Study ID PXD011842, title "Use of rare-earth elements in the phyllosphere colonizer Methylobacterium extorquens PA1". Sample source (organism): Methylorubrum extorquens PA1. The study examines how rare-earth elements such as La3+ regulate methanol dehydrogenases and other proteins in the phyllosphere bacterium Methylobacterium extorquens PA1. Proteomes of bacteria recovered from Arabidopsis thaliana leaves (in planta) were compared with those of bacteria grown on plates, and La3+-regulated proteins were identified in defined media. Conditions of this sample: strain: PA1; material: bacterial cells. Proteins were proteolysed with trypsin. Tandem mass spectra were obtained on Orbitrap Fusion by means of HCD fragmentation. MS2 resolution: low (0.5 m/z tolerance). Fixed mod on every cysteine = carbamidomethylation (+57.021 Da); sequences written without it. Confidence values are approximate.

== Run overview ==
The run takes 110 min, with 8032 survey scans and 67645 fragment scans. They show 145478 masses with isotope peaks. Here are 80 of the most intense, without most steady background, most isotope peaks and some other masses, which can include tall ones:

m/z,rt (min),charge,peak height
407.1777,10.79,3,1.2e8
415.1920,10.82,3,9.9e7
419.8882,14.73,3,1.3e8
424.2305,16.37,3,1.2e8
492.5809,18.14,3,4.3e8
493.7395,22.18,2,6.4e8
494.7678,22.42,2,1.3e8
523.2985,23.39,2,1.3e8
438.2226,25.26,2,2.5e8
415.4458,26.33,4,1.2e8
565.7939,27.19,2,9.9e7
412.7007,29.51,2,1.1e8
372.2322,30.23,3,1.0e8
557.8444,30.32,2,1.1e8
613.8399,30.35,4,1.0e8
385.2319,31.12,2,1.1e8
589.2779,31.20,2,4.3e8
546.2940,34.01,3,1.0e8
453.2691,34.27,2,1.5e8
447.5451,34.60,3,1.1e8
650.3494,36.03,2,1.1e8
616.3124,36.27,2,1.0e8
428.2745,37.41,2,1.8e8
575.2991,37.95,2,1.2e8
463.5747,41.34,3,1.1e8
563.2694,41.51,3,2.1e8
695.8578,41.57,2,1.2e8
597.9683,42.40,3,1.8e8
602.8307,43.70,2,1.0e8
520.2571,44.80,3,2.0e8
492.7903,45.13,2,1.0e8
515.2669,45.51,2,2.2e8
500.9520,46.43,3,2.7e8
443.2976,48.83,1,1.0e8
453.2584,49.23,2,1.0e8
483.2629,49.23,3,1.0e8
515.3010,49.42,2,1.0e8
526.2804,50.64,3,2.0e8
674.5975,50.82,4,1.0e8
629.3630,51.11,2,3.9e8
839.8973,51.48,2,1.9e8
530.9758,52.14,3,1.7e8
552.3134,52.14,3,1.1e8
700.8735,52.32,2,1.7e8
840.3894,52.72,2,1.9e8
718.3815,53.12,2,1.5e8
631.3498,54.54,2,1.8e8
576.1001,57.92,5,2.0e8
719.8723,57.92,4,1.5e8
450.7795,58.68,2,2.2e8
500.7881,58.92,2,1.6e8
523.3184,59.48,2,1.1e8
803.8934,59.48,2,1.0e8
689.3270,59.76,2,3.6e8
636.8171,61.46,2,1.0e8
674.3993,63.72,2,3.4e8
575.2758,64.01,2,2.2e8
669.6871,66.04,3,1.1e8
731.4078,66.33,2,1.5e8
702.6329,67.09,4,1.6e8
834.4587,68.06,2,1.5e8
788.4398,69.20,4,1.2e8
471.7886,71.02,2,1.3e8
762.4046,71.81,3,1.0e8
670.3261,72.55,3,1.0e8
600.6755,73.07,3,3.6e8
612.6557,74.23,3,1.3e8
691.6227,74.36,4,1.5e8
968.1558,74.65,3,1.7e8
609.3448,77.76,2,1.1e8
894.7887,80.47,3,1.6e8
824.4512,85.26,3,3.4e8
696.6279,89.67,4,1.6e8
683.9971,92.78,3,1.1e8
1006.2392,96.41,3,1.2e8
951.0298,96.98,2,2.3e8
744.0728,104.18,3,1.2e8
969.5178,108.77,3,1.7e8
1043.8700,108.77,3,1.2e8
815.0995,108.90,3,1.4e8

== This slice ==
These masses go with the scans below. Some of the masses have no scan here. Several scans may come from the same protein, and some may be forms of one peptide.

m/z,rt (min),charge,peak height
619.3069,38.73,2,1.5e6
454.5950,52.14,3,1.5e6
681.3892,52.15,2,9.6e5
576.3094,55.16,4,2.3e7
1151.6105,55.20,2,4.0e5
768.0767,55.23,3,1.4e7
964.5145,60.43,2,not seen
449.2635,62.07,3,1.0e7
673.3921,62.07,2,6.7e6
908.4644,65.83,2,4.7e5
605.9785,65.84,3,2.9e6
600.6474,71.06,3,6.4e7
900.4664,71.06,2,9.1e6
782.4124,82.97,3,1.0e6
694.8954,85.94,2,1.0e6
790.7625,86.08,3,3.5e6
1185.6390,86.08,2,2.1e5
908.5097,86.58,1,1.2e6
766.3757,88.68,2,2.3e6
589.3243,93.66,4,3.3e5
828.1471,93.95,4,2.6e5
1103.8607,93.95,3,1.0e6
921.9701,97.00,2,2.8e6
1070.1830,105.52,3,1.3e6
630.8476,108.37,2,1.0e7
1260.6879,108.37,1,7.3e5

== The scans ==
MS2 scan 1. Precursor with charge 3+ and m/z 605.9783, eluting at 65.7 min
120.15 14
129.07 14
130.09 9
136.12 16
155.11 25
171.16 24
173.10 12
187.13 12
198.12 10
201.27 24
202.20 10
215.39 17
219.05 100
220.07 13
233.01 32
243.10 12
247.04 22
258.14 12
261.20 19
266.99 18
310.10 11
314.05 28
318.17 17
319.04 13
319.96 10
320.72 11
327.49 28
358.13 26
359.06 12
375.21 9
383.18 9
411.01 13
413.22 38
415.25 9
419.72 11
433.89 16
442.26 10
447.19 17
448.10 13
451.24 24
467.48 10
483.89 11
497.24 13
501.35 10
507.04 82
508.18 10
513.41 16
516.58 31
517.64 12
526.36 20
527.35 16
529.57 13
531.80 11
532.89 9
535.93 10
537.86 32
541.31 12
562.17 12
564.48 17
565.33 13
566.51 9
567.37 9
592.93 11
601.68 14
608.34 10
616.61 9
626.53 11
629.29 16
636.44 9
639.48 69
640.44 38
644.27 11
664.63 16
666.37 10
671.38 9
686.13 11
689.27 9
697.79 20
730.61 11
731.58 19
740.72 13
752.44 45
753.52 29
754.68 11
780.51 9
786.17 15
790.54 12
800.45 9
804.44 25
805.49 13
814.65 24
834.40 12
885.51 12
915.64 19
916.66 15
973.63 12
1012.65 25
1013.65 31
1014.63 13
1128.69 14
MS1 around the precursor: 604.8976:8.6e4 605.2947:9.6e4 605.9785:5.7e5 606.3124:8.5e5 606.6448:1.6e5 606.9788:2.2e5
Ranking:
1. M(+15.99)VAELEDPYILIHEK | 99%
Protein: Chaperonin GroEL (groEL, A0A1S1NYT7, Methylorubrum extorquens)
Peak labels:
120.15 → a1
136.12 → immonium Y
219.05 → a2
318.17 → b3
413.22 → y3
447.19 → b4
451.24 → b8^2
507.04 → y8^2
526.36 → y4
564.48 → y9^2
639.48 → y5
640.44 → y5 M+1
671.38 → b6-H2O
752.44 → y6
804.44 → b7
805.49 → b7 M+1
915.64 → y7
1012.65 → y8

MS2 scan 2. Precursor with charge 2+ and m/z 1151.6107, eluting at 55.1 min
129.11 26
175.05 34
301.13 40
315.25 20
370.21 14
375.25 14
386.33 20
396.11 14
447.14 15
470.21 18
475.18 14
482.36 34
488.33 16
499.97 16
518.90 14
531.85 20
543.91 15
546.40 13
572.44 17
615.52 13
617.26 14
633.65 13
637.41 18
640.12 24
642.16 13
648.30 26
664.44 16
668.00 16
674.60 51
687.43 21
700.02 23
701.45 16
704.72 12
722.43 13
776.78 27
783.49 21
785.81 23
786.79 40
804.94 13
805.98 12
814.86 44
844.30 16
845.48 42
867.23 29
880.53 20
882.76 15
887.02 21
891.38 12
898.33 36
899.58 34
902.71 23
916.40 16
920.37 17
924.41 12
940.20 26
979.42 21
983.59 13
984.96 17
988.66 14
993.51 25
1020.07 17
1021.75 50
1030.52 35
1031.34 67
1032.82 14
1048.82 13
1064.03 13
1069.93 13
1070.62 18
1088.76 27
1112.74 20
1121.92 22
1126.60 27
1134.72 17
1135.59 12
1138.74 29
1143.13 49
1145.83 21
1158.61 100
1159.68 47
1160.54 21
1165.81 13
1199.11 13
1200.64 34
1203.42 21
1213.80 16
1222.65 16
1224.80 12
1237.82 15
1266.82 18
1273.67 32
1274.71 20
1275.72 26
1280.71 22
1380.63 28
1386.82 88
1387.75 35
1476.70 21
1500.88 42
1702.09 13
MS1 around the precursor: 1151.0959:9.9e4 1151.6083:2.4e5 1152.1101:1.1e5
Ranking:
1. IEKETTTIIDGLGEKADIEAR | 99%
Protein: Chaperonin GroEL (groEL, A0A1S1NYT7, Methylorubrum extorquens)
Peak labels:
175.05 → y1
375.25 → y3
482.36 → b4-H2O
488.33 → y4
637.41 → y12^2
674.60 → y6
916.40 → b8
988.66 → y9
1030.52 → y19^2
1126.60 → b10-H2O
1158.61 → y11
1159.68 → y11 M+1
1273.67 → y12
1274.71 → y12 M+1
1386.82 → y13
1387.75 → y13 M+1
1500.88 → b14
1702.09 → y16

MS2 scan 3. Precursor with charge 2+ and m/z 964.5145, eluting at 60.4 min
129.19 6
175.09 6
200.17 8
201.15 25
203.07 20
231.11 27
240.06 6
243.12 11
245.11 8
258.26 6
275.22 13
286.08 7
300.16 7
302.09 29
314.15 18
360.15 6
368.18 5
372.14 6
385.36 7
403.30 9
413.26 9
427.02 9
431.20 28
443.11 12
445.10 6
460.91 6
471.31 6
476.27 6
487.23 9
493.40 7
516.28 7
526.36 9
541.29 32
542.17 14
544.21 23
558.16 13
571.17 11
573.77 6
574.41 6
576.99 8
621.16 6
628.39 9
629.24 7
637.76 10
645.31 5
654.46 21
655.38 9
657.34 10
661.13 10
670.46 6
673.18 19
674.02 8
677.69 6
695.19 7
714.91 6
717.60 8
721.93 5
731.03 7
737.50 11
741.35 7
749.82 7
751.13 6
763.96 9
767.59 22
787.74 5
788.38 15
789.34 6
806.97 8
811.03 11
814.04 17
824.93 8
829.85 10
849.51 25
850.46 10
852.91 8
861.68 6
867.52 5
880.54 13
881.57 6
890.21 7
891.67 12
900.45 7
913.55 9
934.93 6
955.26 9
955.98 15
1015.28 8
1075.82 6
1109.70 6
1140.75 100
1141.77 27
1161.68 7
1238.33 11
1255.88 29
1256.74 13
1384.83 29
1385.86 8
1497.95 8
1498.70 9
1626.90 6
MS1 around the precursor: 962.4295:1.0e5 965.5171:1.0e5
Ranking:
1. MVAELEDPYILIHEKK | 99%
Protein: Chaperonin GroEL (groEL, A0A1S1NYT7, Methylorubrum extorquens)
Peak labels:
129.19 → y1-H2O
203.07 → a2
231.11 → b2
258.26 → y2-NH3
275.22 → y2
302.09 → b3
403.30 → a4
413.26 → b4-H2O
431.20 → b4
516.28 → a5
526.36 → b5-H2O
541.29 → y4
542.17 → y4 M+1
544.21 → b5
571.17 → y9^2
628.39 → y10^2
645.31 → a6
654.46 → y5
673.18 → b6
674.02 → b6 M+1
767.59 → y6
788.38 → b7
789.34 → b7 M+1
814.04 → y13^2
849.51 → y14^2
867.52 → b8-H2O
880.54 → y7
881.57 → y7 M+1
891.67 → b15^2
1140.75 → y9
1141.77 → y9 M+1
1161.68 → b10
1255.88 → y10
1256.74 → y10 M+1
1384.83 → y11
1385.86 → y11 M+1
1497.95 → y12
1626.90 → y13

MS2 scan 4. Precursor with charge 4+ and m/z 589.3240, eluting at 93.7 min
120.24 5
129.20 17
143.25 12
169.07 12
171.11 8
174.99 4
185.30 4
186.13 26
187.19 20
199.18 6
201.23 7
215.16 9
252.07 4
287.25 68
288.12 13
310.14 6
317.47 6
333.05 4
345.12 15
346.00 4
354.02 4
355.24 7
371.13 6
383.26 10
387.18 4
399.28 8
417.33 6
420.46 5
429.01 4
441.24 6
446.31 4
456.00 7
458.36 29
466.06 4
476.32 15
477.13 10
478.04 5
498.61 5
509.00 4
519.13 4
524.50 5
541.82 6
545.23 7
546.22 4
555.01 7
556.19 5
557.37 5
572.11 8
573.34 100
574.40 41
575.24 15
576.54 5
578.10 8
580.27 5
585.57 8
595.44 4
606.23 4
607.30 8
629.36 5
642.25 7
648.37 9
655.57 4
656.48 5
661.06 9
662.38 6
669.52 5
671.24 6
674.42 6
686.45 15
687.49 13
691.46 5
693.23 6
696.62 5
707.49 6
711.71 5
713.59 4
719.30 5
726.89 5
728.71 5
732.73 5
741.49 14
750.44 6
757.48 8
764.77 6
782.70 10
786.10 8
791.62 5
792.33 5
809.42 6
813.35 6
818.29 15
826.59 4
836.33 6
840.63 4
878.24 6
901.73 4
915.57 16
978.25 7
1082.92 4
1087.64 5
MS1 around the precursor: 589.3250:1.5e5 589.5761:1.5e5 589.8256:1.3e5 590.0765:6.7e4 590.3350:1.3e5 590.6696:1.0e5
Ranking:
1. GQTISEDLGIKLENVALPMLGR | 99%
Protein: Chaperonin GroEL (groEL, A0A1S1NYT7, Methylorubrum extorquens)
Peak labels:
169.07 → b2-NH3
186.13 → b2
215.16 → y2-NH3
287.25 → b3
345.12 → y3
383.26 → b4-NH3
458.36 → y4-H2O
476.32 → y4
572.11 → b11^2
573.34 → y5
574.40 → y5 M+1
686.45 → y6
757.48 → y7

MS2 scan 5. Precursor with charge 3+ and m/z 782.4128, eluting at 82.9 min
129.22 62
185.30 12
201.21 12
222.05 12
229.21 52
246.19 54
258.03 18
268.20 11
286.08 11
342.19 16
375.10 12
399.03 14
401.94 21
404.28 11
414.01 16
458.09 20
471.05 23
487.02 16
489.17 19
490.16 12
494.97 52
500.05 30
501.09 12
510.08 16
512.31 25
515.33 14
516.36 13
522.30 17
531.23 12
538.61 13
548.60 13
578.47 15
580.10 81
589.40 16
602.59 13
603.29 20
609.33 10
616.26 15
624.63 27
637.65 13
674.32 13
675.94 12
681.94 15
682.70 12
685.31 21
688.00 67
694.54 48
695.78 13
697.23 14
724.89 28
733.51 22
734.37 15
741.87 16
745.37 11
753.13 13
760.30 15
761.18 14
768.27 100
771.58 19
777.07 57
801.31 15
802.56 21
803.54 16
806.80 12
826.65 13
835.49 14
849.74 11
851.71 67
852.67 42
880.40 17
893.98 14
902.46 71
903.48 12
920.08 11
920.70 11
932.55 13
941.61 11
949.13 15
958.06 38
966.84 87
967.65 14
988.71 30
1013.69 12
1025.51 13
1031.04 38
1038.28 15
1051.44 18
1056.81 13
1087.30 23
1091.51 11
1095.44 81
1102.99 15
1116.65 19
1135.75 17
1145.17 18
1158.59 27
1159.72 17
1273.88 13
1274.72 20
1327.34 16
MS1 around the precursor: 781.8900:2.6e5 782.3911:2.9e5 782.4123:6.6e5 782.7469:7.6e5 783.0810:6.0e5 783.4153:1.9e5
Relative to scan 2, the neutral mass is about 43.01 Da heavier. Recurring here: scan 2's y3, y6, y9, y11 and y12^2.
Ranking:
1. (+43.01)-IEKETTTIIDGLGEKADIEAR | 60%
2. IEK(+43.01)ETTTIIDGLGEKADIEAR | 5%
Same sequence; the site is what is uncertain.
Protein: Chaperonin GroEL (groEL, A0A1S1NYT7, Methylorubrum extorquens), if the peptide is right
Peak labels, taking the likeliest candidate:
129.22 → a1
246.19 → y2
268.20 → b2-H2O
286.08 → b2
375.10 → y3
401.94 → y7^2
580.10 → y11^2
603.29 → y5
637.65 → y12^2
674.32 → y6
745.37 → b6
801.31 → y15^2
802.56 → y7
851.71 → y16^2
902.46 → y17^2
941.61 → b8-H2O
966.84 → y18^2
988.71 → y9
1031.04 → y19^2
1095.44 → y20^2
1158.59 → y11
1159.72 → y11 M+1

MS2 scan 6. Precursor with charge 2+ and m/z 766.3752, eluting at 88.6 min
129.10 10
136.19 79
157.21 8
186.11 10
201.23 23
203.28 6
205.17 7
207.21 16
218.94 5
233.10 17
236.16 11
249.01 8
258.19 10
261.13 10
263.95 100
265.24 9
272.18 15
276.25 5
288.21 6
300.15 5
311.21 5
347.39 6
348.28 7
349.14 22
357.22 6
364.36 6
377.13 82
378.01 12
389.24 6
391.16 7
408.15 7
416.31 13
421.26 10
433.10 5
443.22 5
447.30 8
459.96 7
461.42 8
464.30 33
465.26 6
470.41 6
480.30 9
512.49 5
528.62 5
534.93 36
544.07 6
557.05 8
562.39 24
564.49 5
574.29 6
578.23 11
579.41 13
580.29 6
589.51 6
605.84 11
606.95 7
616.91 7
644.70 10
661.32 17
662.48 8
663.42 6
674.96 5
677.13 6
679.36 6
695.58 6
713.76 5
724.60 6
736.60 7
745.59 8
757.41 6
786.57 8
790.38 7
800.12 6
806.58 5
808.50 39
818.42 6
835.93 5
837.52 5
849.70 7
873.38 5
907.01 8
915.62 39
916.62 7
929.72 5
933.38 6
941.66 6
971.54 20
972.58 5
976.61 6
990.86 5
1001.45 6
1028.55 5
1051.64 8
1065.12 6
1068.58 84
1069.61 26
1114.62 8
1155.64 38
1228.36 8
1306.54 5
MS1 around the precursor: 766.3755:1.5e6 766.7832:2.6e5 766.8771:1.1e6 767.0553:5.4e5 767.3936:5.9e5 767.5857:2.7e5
Ranking:
1. (+43.01)-GYLSPYFVTNAEK | 85%
Protein: Chaperonin GroEL (groEL, A0A1S1NYT7, Methylorubrum extorquens)
Peak labels:
129.10 → y1-H2O
136.19 → immonium Y
236.16 → a2
258.19 → y2-H2O
263.95 → b2
276.25 → y2
347.39 → y3
349.14 → a3
377.13 → b3
378.01 → b3 M+1
443.22 → y4-H2O
461.42 → y4
464.30 → b4
465.26 → b4 M+1
534.93 → y9^2
562.39 → y5
578.23 → y10^2
661.32 → y6
662.48 → y6 M+1
757.41 → prec-H2O^2
790.38 → y7-H2O
808.50 → y7
971.54 → y8
972.58 → y8 M+1
1051.64 → y9-NH3
1068.58 → y9
1069.61 → y9 M+1
1155.64 → y10

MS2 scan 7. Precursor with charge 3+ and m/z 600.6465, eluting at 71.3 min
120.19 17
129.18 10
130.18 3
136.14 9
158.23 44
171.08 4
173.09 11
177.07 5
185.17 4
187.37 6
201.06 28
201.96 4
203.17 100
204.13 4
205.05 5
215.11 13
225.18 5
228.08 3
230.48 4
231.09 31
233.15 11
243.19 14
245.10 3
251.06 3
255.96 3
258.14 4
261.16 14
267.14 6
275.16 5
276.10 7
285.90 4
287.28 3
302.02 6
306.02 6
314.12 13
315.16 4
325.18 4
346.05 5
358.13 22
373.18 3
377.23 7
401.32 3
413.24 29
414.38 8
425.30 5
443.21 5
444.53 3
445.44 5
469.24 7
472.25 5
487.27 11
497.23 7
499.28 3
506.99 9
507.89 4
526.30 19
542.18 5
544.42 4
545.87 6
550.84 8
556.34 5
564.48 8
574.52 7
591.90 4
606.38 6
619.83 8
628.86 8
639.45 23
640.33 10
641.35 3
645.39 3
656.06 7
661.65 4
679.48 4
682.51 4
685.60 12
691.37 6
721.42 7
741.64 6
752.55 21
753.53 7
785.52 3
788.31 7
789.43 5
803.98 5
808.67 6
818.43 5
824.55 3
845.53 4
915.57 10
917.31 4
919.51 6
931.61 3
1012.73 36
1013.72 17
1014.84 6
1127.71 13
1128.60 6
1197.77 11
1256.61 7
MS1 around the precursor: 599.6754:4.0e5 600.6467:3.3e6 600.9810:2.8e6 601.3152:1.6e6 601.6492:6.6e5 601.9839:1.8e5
Compared with scan 1, this peptide measures about 16.00 Da lighter. Recurring here: that scan's y3, y4, y5, y6, y7, y8, y8^2 and y9^2. Shifted by that mass, divided by the ion's charge: scan 1's b7 to 788.31, b8^2 to 443.21.
Ranking:
1. MVAELEDPYILIHEK | 99%
Protein: Chaperonin GroEL (groEL, A0A1S1NYT7, Methylorubrum extorquens)
Peak labels:
129.18 → y1-H2O
136.14 → immonium Y
203.17 → a2
231.09 → b2
276.10 → y2
413.24 → y3
414.38 → y3 M+1
443.21 → b8^2
506.99 → y8^2
526.30 → y4
544.42 → b5
564.48 → y9^2
628.86 → y10^2 or b11-H2O^2
639.45 → y5
640.33 → y5 M+1
685.60 → y11^2 or b12-H2O^2
752.55 → y6
753.53 → y6 M+1
785.52 → y13^2
788.31 → b7
789.43 → b7 M+1
915.57 → y7
1012.73 → y8
1013.72 → y8 M+1
1127.71 → y9
1128.60 → y9 M+1

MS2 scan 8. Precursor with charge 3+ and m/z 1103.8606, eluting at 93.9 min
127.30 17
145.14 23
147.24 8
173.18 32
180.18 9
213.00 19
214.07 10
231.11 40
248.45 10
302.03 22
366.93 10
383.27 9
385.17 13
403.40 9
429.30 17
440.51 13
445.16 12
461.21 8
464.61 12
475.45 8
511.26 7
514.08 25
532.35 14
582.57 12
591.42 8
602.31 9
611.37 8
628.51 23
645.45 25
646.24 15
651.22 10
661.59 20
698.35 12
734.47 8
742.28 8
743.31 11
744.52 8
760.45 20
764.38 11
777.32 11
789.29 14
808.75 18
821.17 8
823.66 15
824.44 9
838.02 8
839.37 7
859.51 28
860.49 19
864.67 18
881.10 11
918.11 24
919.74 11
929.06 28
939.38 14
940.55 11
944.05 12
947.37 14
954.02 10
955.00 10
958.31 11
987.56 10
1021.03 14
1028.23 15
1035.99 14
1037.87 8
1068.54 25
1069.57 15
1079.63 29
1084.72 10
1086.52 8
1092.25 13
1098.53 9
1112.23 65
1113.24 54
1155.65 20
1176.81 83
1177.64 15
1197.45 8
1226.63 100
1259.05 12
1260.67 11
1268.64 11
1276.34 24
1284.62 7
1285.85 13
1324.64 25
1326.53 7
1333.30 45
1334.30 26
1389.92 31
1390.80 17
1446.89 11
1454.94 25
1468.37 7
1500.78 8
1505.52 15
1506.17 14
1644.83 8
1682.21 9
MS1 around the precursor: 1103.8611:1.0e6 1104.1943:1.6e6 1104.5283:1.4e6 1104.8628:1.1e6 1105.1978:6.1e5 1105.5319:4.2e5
Compared with scan 6, this peptide measures about 1777.82 Da heavier. Shared peaks include scan 6's y4, y9 and y10.
Ranking:
1. TAETELDVVEGMQFDRGYLSPYFVTNAEK | 99%
Protein: Chaperonin GroEL (groEL, A0A1S1NYT7, Methylorubrum extorquens)
Peak labels:
145.14 → a2
147.24 → y1
173.18 → b2
231.11 → y4^2
403.40 → b4
461.21 → y4
532.35 → b5
645.45 → b6
760.45 → b7
859.51 → b8
860.49 → b8 M+1
954.02 → y16^2
1068.54 → y9
1112.23 → y19^2
1155.65 → y10
1176.81 → y20^2
1268.64 → y11
1333.30 → y23^2
1389.92 → y24^2
1644.83 → y14

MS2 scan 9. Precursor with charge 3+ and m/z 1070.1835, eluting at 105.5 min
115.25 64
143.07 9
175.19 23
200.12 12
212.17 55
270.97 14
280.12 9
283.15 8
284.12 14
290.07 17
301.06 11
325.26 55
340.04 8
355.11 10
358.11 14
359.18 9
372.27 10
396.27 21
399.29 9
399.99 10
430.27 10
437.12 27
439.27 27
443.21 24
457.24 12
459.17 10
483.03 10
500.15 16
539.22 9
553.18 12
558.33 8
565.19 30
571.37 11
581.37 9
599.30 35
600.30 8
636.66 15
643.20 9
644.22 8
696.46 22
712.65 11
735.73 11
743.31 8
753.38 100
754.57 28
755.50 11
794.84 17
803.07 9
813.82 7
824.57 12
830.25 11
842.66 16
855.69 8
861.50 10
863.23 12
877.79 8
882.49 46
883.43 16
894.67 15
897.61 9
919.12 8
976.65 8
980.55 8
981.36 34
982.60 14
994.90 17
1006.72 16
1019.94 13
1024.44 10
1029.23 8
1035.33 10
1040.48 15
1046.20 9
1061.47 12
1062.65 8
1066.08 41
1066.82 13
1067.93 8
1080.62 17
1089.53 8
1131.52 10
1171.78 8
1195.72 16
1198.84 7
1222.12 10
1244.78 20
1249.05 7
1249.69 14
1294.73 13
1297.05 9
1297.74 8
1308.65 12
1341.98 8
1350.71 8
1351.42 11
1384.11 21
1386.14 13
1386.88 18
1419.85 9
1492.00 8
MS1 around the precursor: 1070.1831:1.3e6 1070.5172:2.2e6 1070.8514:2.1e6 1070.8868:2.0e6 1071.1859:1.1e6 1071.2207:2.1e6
Ranking:
1. (+43.01)-VGNEGVITVEEAKTAETELDVVEGMQFDR | 85%
Protein: Chaperonin GroEL (groEL, A0A1S1NYT7, Methylorubrum extorquens)
Peak labels:
115.25 → a1
143.07 → b1
175.19 → y1
200.12 → b2
290.07 → y2
437.12 → y3
443.21 → b4
500.15 → b5
565.19 → y4
581.37 → b6-H2O
599.30 → b6
600.30 → b6 M+1
696.46 → y5
753.38 → y6
754.57 → y6 M+1
882.49 → y7
883.43 → y7 M+1
981.36 → y8
1019.94 → y18^2
1024.44 → b10-NH3
1080.62 → y9
1195.72 → y10
1198.84 → y21^2
1249.05 → y22^2
1308.65 → y11
1384.11 → y25^2
1386.88 → b26^2

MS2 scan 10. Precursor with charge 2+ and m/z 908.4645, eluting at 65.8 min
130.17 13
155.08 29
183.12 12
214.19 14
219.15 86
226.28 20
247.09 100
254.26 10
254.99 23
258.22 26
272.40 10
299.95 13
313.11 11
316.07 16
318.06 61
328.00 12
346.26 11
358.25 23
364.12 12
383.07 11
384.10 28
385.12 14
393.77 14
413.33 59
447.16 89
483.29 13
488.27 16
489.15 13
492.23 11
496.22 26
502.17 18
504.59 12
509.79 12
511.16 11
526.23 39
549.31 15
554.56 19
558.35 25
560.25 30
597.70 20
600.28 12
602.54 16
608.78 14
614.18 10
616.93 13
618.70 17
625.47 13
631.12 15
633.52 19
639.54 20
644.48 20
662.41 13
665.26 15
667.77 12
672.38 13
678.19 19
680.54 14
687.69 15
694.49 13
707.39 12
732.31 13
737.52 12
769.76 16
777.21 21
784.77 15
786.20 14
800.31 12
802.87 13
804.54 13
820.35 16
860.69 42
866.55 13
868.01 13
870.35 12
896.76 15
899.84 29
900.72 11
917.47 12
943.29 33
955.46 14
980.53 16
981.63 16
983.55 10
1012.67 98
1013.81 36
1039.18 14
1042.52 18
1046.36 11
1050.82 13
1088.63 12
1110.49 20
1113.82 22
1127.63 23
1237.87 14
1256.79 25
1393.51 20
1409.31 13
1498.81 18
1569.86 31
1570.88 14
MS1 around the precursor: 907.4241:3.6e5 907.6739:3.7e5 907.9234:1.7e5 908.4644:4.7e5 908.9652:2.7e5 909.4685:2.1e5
Same neutral mass as scan 1, at another charge and at about the same time. Recurring here: scan 1's b3, b4, b7, y3, y4, y5 and y8.
Ranking:
1. M(+15.99)VAELEDPYILIHEK | 99%
Protein: Chaperonin GroEL (groEL, A0A1S1NYT7, Methylorubrum extorquens)
Peak labels:
219.15 → a2
247.09 → b2
258.22 → y2-H2O
318.06 → b3
413.33 → y3
447.16 → b4
526.23 → y4
560.25 → b5
639.54 → y5
804.54 → b7
1012.67 → y8
1013.81 → y8 M+1
1127.63 → y9
1256.79 → y10
1498.81 → y12
1569.86 → y13
1570.88 → y13 M+1

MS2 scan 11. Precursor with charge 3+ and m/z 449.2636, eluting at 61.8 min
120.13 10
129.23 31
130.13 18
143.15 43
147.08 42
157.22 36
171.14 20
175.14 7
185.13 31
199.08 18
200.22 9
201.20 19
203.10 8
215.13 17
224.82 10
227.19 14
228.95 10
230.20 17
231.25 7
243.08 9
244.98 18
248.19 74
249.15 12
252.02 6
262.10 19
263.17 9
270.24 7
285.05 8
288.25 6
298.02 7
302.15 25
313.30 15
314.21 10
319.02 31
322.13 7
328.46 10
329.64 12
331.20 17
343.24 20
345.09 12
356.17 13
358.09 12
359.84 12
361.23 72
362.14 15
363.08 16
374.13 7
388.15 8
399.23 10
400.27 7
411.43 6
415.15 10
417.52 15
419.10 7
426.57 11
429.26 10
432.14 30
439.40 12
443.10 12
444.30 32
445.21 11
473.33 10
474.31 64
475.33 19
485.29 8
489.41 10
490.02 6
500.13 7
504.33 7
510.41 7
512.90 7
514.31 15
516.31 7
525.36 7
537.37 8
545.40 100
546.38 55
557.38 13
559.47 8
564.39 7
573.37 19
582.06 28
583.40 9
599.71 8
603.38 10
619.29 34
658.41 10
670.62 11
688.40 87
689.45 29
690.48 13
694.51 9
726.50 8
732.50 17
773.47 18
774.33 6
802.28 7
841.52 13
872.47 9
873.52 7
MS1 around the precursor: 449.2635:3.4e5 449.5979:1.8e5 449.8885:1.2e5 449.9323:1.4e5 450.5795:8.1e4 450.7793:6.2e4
Ranking:
1. KAMLEDIAILTK | 99%
Protein: Chaperonin GroEL (groEL, A0A1S1NYT7, Methylorubrum extorquens)
Peak labels:
147.08 → y1
230.20 → y2-H2O
248.19 → y2
331.20 → b3
343.24 → y3-H2O
361.23 → y3
362.14 → y3 M+1
444.30 → b4
445.21 → b4 M+1
474.31 → y4
475.33 → y4 M+1
545.40 → y5
573.37 → b5
658.41 → y6
688.40 → b6
689.45 → b6 M+1
773.47 → y7
774.33 → y7 M+1
872.47 → b8

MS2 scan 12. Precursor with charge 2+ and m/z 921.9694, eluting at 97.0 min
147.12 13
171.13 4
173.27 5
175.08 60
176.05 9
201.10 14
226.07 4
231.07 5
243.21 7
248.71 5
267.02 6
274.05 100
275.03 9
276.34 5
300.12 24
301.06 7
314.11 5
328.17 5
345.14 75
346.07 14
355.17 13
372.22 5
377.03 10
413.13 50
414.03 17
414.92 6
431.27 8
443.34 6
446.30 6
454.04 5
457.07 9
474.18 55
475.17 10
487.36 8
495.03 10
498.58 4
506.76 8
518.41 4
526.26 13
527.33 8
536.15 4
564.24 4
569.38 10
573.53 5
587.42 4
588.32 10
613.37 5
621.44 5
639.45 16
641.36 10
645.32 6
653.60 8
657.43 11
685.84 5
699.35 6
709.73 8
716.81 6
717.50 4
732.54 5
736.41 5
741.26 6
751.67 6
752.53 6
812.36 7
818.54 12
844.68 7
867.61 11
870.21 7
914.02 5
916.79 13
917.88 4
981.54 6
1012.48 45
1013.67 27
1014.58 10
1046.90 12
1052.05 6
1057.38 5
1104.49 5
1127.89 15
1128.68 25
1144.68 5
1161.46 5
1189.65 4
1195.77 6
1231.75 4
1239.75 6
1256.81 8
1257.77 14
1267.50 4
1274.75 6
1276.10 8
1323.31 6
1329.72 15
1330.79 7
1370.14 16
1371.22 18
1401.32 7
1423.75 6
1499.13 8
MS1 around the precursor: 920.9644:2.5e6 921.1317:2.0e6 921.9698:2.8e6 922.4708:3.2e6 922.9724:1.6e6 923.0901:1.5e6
Relative to scan 7, this peptide measures about 43.01 Da heavier. Recurring here: scan 7's y3, y4, y5, y8 and y8^2. Moved by the same mass: that scan's b2 to 274.05, b5 to 587.42.
Ranking:
1. (+43.01)-MVAELEDPYILIHEK | 90%
Protein: Chaperonin GroEL (groEL, A0A1S1NYT7, Methylorubrum extorquens)
Peak labels:
147.12 → y1 or a1
175.08 → b1
274.05 → b2
345.14 → b3
413.13 → y3
414.03 → y3 M+1
446.30 → a4
474.18 → b4
475.17 → b4 M+1
506.76 → y8^2
526.26 → y4
569.38 → b5-H2O
587.42 → b5
621.44 → y5-H2O
639.45 → y5
1012.48 → y8
1013.67 → y8 M+1
1239.75 → y10-NH3
1256.81 → y10

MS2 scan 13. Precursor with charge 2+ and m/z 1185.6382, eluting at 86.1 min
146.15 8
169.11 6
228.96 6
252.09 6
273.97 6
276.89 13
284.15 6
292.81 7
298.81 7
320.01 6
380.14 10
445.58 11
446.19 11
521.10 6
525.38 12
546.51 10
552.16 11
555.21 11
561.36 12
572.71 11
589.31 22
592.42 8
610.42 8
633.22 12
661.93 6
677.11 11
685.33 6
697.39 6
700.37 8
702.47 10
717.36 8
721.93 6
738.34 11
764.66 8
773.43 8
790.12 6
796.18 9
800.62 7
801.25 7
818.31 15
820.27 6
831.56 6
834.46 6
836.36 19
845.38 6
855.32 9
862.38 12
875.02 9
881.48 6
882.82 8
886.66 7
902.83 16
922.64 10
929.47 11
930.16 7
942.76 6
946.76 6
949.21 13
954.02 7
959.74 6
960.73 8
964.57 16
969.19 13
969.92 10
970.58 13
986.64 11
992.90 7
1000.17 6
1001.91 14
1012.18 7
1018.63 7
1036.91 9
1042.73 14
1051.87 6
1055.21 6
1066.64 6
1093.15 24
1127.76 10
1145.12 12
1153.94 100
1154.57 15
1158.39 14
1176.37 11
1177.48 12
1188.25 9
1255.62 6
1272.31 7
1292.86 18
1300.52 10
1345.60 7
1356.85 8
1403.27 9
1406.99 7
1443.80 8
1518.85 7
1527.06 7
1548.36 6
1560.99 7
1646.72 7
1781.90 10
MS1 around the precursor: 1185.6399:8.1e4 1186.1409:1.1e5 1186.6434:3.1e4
Compared with scan 4, this peptide measures about 15.99 Da heavier. Moved by the same mass: scan 4's y5 to 589.31, y6 to 702.47, y7 to 773.43.
Ranking:
1. GQTISEDLGIKLENVALPM(+15.99)LGR | 99%
Protein: Chaperonin GroEL (groEL, A0A1S1NYT7, Methylorubrum extorquens)
Peak labels:
169.11 → b2-NH3
589.31 → y5
685.33 → y6-NH3
702.47 → y6
773.43 → y7
942.76 → y17^2
986.64 → y9
1042.73 → y19^2
1093.15 → y20^2
1255.62 → b12
1356.85 → y12
1527.06 → y14
1781.90 → b17

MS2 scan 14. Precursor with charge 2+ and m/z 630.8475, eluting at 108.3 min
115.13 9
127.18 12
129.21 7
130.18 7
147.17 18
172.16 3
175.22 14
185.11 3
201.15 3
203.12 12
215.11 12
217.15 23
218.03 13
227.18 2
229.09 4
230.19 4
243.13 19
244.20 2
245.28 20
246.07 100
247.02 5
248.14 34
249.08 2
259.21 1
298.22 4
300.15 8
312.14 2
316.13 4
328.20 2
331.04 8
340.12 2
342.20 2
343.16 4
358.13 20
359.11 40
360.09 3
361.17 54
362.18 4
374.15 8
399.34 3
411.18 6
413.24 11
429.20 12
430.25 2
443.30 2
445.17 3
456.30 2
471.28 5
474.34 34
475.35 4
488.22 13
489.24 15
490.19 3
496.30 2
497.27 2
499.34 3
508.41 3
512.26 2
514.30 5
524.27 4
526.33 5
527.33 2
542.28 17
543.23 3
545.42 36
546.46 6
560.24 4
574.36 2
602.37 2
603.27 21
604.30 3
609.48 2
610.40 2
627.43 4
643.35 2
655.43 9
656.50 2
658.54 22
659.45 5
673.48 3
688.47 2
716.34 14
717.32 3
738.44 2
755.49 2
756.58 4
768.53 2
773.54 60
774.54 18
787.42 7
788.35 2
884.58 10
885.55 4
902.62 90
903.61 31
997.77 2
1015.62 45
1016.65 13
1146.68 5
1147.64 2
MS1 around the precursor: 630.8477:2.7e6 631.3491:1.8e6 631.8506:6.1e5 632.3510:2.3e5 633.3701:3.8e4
Compared with scan 11, this peptide measures about 85.09 Da lighter. Recurring here: that scan's y1, y2, y3, y4, y5, y6 and y7. Shifted by that mass: scan 11's b3 to 246.07 (b2 here), b4 to 359.11 (b3 here), b5 to 488.22 (b4 here), b6 to 603.27 (b5 here), b8 to 787.42 (b7 here).
Ranking:
1. (+43.01)-AMLEDIAILTK | 85%
Protein: Chaperonin GroEL (groEL, A0A1S1NYT7, Methylorubrum extorquens)
Peak labels:
115.13 → b1
129.21 → y1-H2O
147.17 → y1
230.19 → y2-H2O
246.07 → b2
248.14 → y2
343.16 → y3-H2O
359.11 → b3
360.09 → b3 M+1
361.17 → y3
362.18 → y3 M+1
456.30 → y4-H2O
474.34 → y4
475.35 → y4 M+1
488.22 → b4
508.41 → y9^2
545.42 → y5
546.46 → y5 M+1
603.27 → b5
604.30 → b5 M+1
658.54 → y6
659.45 → y6 M+1
716.34 → b6
717.32 → b6 M+1
755.49 → y7-H2O
773.54 → y7
774.54 → y7 M+1
787.42 → b7
788.35 → b7 M+1
884.58 → y8-H2O
902.62 → y8
903.61 → y8 M+1
1015.62 → y9
1016.65 → y9 M+1
1146.68 → y10
1147.64 → y10 M+1

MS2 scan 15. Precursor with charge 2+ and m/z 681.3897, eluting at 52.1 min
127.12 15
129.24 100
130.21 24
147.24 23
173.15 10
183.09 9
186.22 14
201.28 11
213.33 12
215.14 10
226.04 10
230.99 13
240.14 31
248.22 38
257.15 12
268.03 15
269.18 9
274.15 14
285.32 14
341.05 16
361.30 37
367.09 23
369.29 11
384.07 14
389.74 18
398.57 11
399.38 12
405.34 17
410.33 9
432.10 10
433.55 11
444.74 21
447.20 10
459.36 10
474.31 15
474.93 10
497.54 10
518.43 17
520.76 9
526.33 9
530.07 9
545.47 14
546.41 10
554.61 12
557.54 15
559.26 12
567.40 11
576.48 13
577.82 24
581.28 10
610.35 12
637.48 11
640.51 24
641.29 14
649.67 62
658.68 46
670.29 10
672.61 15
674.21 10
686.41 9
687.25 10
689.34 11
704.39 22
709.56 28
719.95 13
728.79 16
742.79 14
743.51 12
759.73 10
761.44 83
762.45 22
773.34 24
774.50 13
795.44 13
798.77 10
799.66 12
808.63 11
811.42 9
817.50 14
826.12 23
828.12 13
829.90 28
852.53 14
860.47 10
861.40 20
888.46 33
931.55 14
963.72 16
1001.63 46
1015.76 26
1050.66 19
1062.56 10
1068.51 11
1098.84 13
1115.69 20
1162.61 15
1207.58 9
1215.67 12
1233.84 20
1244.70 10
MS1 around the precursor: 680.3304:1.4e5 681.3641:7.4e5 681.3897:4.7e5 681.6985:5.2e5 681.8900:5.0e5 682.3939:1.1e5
Compared with scan 11, this peptide measures about 16.00 Da heavier. Shared peaks include that scan's y1, y2, y3, y4, y5 and y6. Shifted by that mass: scan 11's b6 to 704.39, b8 to 888.46.
Ranking:
1. KAM(+15.99)LEDIAILTK | 99%
Protein: Chaperonin GroEL (groEL, A0A1S1NYT7, Methylorubrum extorquens)
Peak labels:
129.24 → y1-H2O
147.24 → y1
183.09 → b2-NH3
248.22 → y2
361.30 → y3
474.31 → y4
545.47 → y5
658.68 → y6
672.61 → prec-H2O^2
686.41 → b6-H2O
704.39 → b6
817.50 → b7
888.46 → b8
1001.63 → b9
1015.76 → y9
1162.61 → y10
1215.67 → b11
1233.84 → y11

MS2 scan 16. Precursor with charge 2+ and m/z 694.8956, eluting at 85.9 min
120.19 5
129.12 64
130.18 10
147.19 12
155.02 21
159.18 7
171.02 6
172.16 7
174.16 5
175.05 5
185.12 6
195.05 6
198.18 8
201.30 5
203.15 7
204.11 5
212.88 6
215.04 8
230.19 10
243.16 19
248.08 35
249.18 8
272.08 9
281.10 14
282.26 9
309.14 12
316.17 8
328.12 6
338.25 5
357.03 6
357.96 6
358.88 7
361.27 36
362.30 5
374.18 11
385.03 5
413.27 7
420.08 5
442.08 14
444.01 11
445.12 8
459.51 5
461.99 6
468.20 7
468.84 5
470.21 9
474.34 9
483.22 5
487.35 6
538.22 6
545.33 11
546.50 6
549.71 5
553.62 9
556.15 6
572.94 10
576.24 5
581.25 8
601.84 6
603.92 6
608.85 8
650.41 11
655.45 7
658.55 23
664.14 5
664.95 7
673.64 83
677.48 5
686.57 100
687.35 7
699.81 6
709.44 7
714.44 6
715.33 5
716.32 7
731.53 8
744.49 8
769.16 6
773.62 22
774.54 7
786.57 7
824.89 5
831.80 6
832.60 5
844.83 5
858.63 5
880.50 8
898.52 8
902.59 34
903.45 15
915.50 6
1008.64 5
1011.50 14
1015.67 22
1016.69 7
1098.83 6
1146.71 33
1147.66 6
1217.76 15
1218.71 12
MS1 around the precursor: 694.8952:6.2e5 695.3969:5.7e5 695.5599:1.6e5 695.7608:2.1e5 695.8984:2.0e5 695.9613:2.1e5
Relative to scan 11, this peptide measures about 43.01 Da heavier. Recurring here: that scan's y1, y2, y3, y4, y5, y6 and y7. Moved by the same mass: that scan's b3 to 374.18, b4 to 487.35, b6 to 731.53, b8 to 915.50.
Ranking:
1. (+43.01)-KAMLEDIAILTK | 65%
2. K(+43.01)AMLEDIAILTK | 20%
Same sequence; the site is what is uncertain.
Protein: Chaperonin GroEL (groEL, A0A1S1NYT7, Methylorubrum extorquens)
Peak labels, taking the likeliest candidate:
129.12 → y1-H2O
147.19 → y1
172.16 → b1
230.19 → y2-H2O
243.16 → b2
248.08 → y2
361.27 → y3
362.30 → y3 M+1
374.18 → b3
470.21 → b4-NH3
474.34 → y4
487.35 → b4
545.33 → y5
658.55 → y6
714.44 → b6-NH3
731.53 → b6
773.62 → y7
774.54 → y7 M+1
898.52 → b8-NH3
902.59 → y8
903.45 → y8 M+1
915.50 → b8
1011.50 → b9-NH3
1015.67 → y9
1016.69 → y9 M+1
1146.71 → y10
1147.66 → y10 M+1
1217.76 → y11
1218.71 → y11 M+1

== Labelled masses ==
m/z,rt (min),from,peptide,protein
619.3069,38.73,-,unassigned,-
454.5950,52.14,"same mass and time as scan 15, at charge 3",KAM(+15.99)LEDIAILTK,groEL
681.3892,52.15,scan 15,KAM(+15.99)LEDIAILTK,groEL
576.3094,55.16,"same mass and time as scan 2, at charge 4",IEKETTTIIDGLGEKADIEAR,groEL
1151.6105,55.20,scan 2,IEKETTTIIDGLGEKADIEAR,groEL
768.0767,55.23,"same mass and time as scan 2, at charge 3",IEKETTTIIDGLGEKADIEAR,groEL
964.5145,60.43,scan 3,MVAELEDPYILIHEKK,groEL
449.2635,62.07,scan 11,KAMLEDIAILTK,groEL
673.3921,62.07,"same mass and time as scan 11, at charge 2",KAMLEDIAILTK,groEL
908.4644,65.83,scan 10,M(+15.99)VAELEDPYILIHEK,groEL
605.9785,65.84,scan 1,M(+15.99)VAELEDPYILIHEK,groEL
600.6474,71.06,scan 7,MVAELEDPYILIHEK,groEL
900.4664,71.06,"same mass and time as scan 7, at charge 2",MVAELEDPYILIHEK,groEL
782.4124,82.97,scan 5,(+43.01)-IEKETTTIIDGLGEKADIEAR (uncertain),"groEL, if the peptide is right"
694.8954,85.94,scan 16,(+43.01)-KAMLEDIAILTK (site uncertain),groEL
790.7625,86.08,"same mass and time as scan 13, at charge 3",GQTISEDLGIKLENVALPM(+15.99)LGR,groEL
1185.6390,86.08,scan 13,GQTISEDLGIKLENVALPM(+15.99)LGR,groEL
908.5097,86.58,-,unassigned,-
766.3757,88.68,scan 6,(+43.01)-GYLSPYFVTNAEK,groEL
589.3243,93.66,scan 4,GQTISEDLGIKLENVALPMLGR,groEL
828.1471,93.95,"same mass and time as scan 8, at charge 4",TAETELDVVEGMQFDRGYLSPYFVTNAEK,groEL
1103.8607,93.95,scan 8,TAETELDVVEGMQFDRGYLSPYFVTNAEK,groEL
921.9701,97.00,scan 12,(+43.01)-MVAELEDPYILIHEK,groEL
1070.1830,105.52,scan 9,(+43.01)-VGNEGVITVEEAKTAETELDVVEGMQFDR,groEL
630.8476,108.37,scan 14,(+43.01)-AMLEDIAILTK,groEL
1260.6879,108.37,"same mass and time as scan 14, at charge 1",(+43.01)-AMLEDIAILTK,groEL

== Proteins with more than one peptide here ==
- Scans 1, 2, 3, 4, 6, 7, 8, 9, 10, 11, 12, 13, 14, 15 and 16: 9 peptides of Chaperonin GroEL (groEL, A0A1S1NYT7, Methylorubrum extorquens). These scans cover residues 169-226, 286-319 and 325-345 of its 546 residues. Scan 5 may belong here too.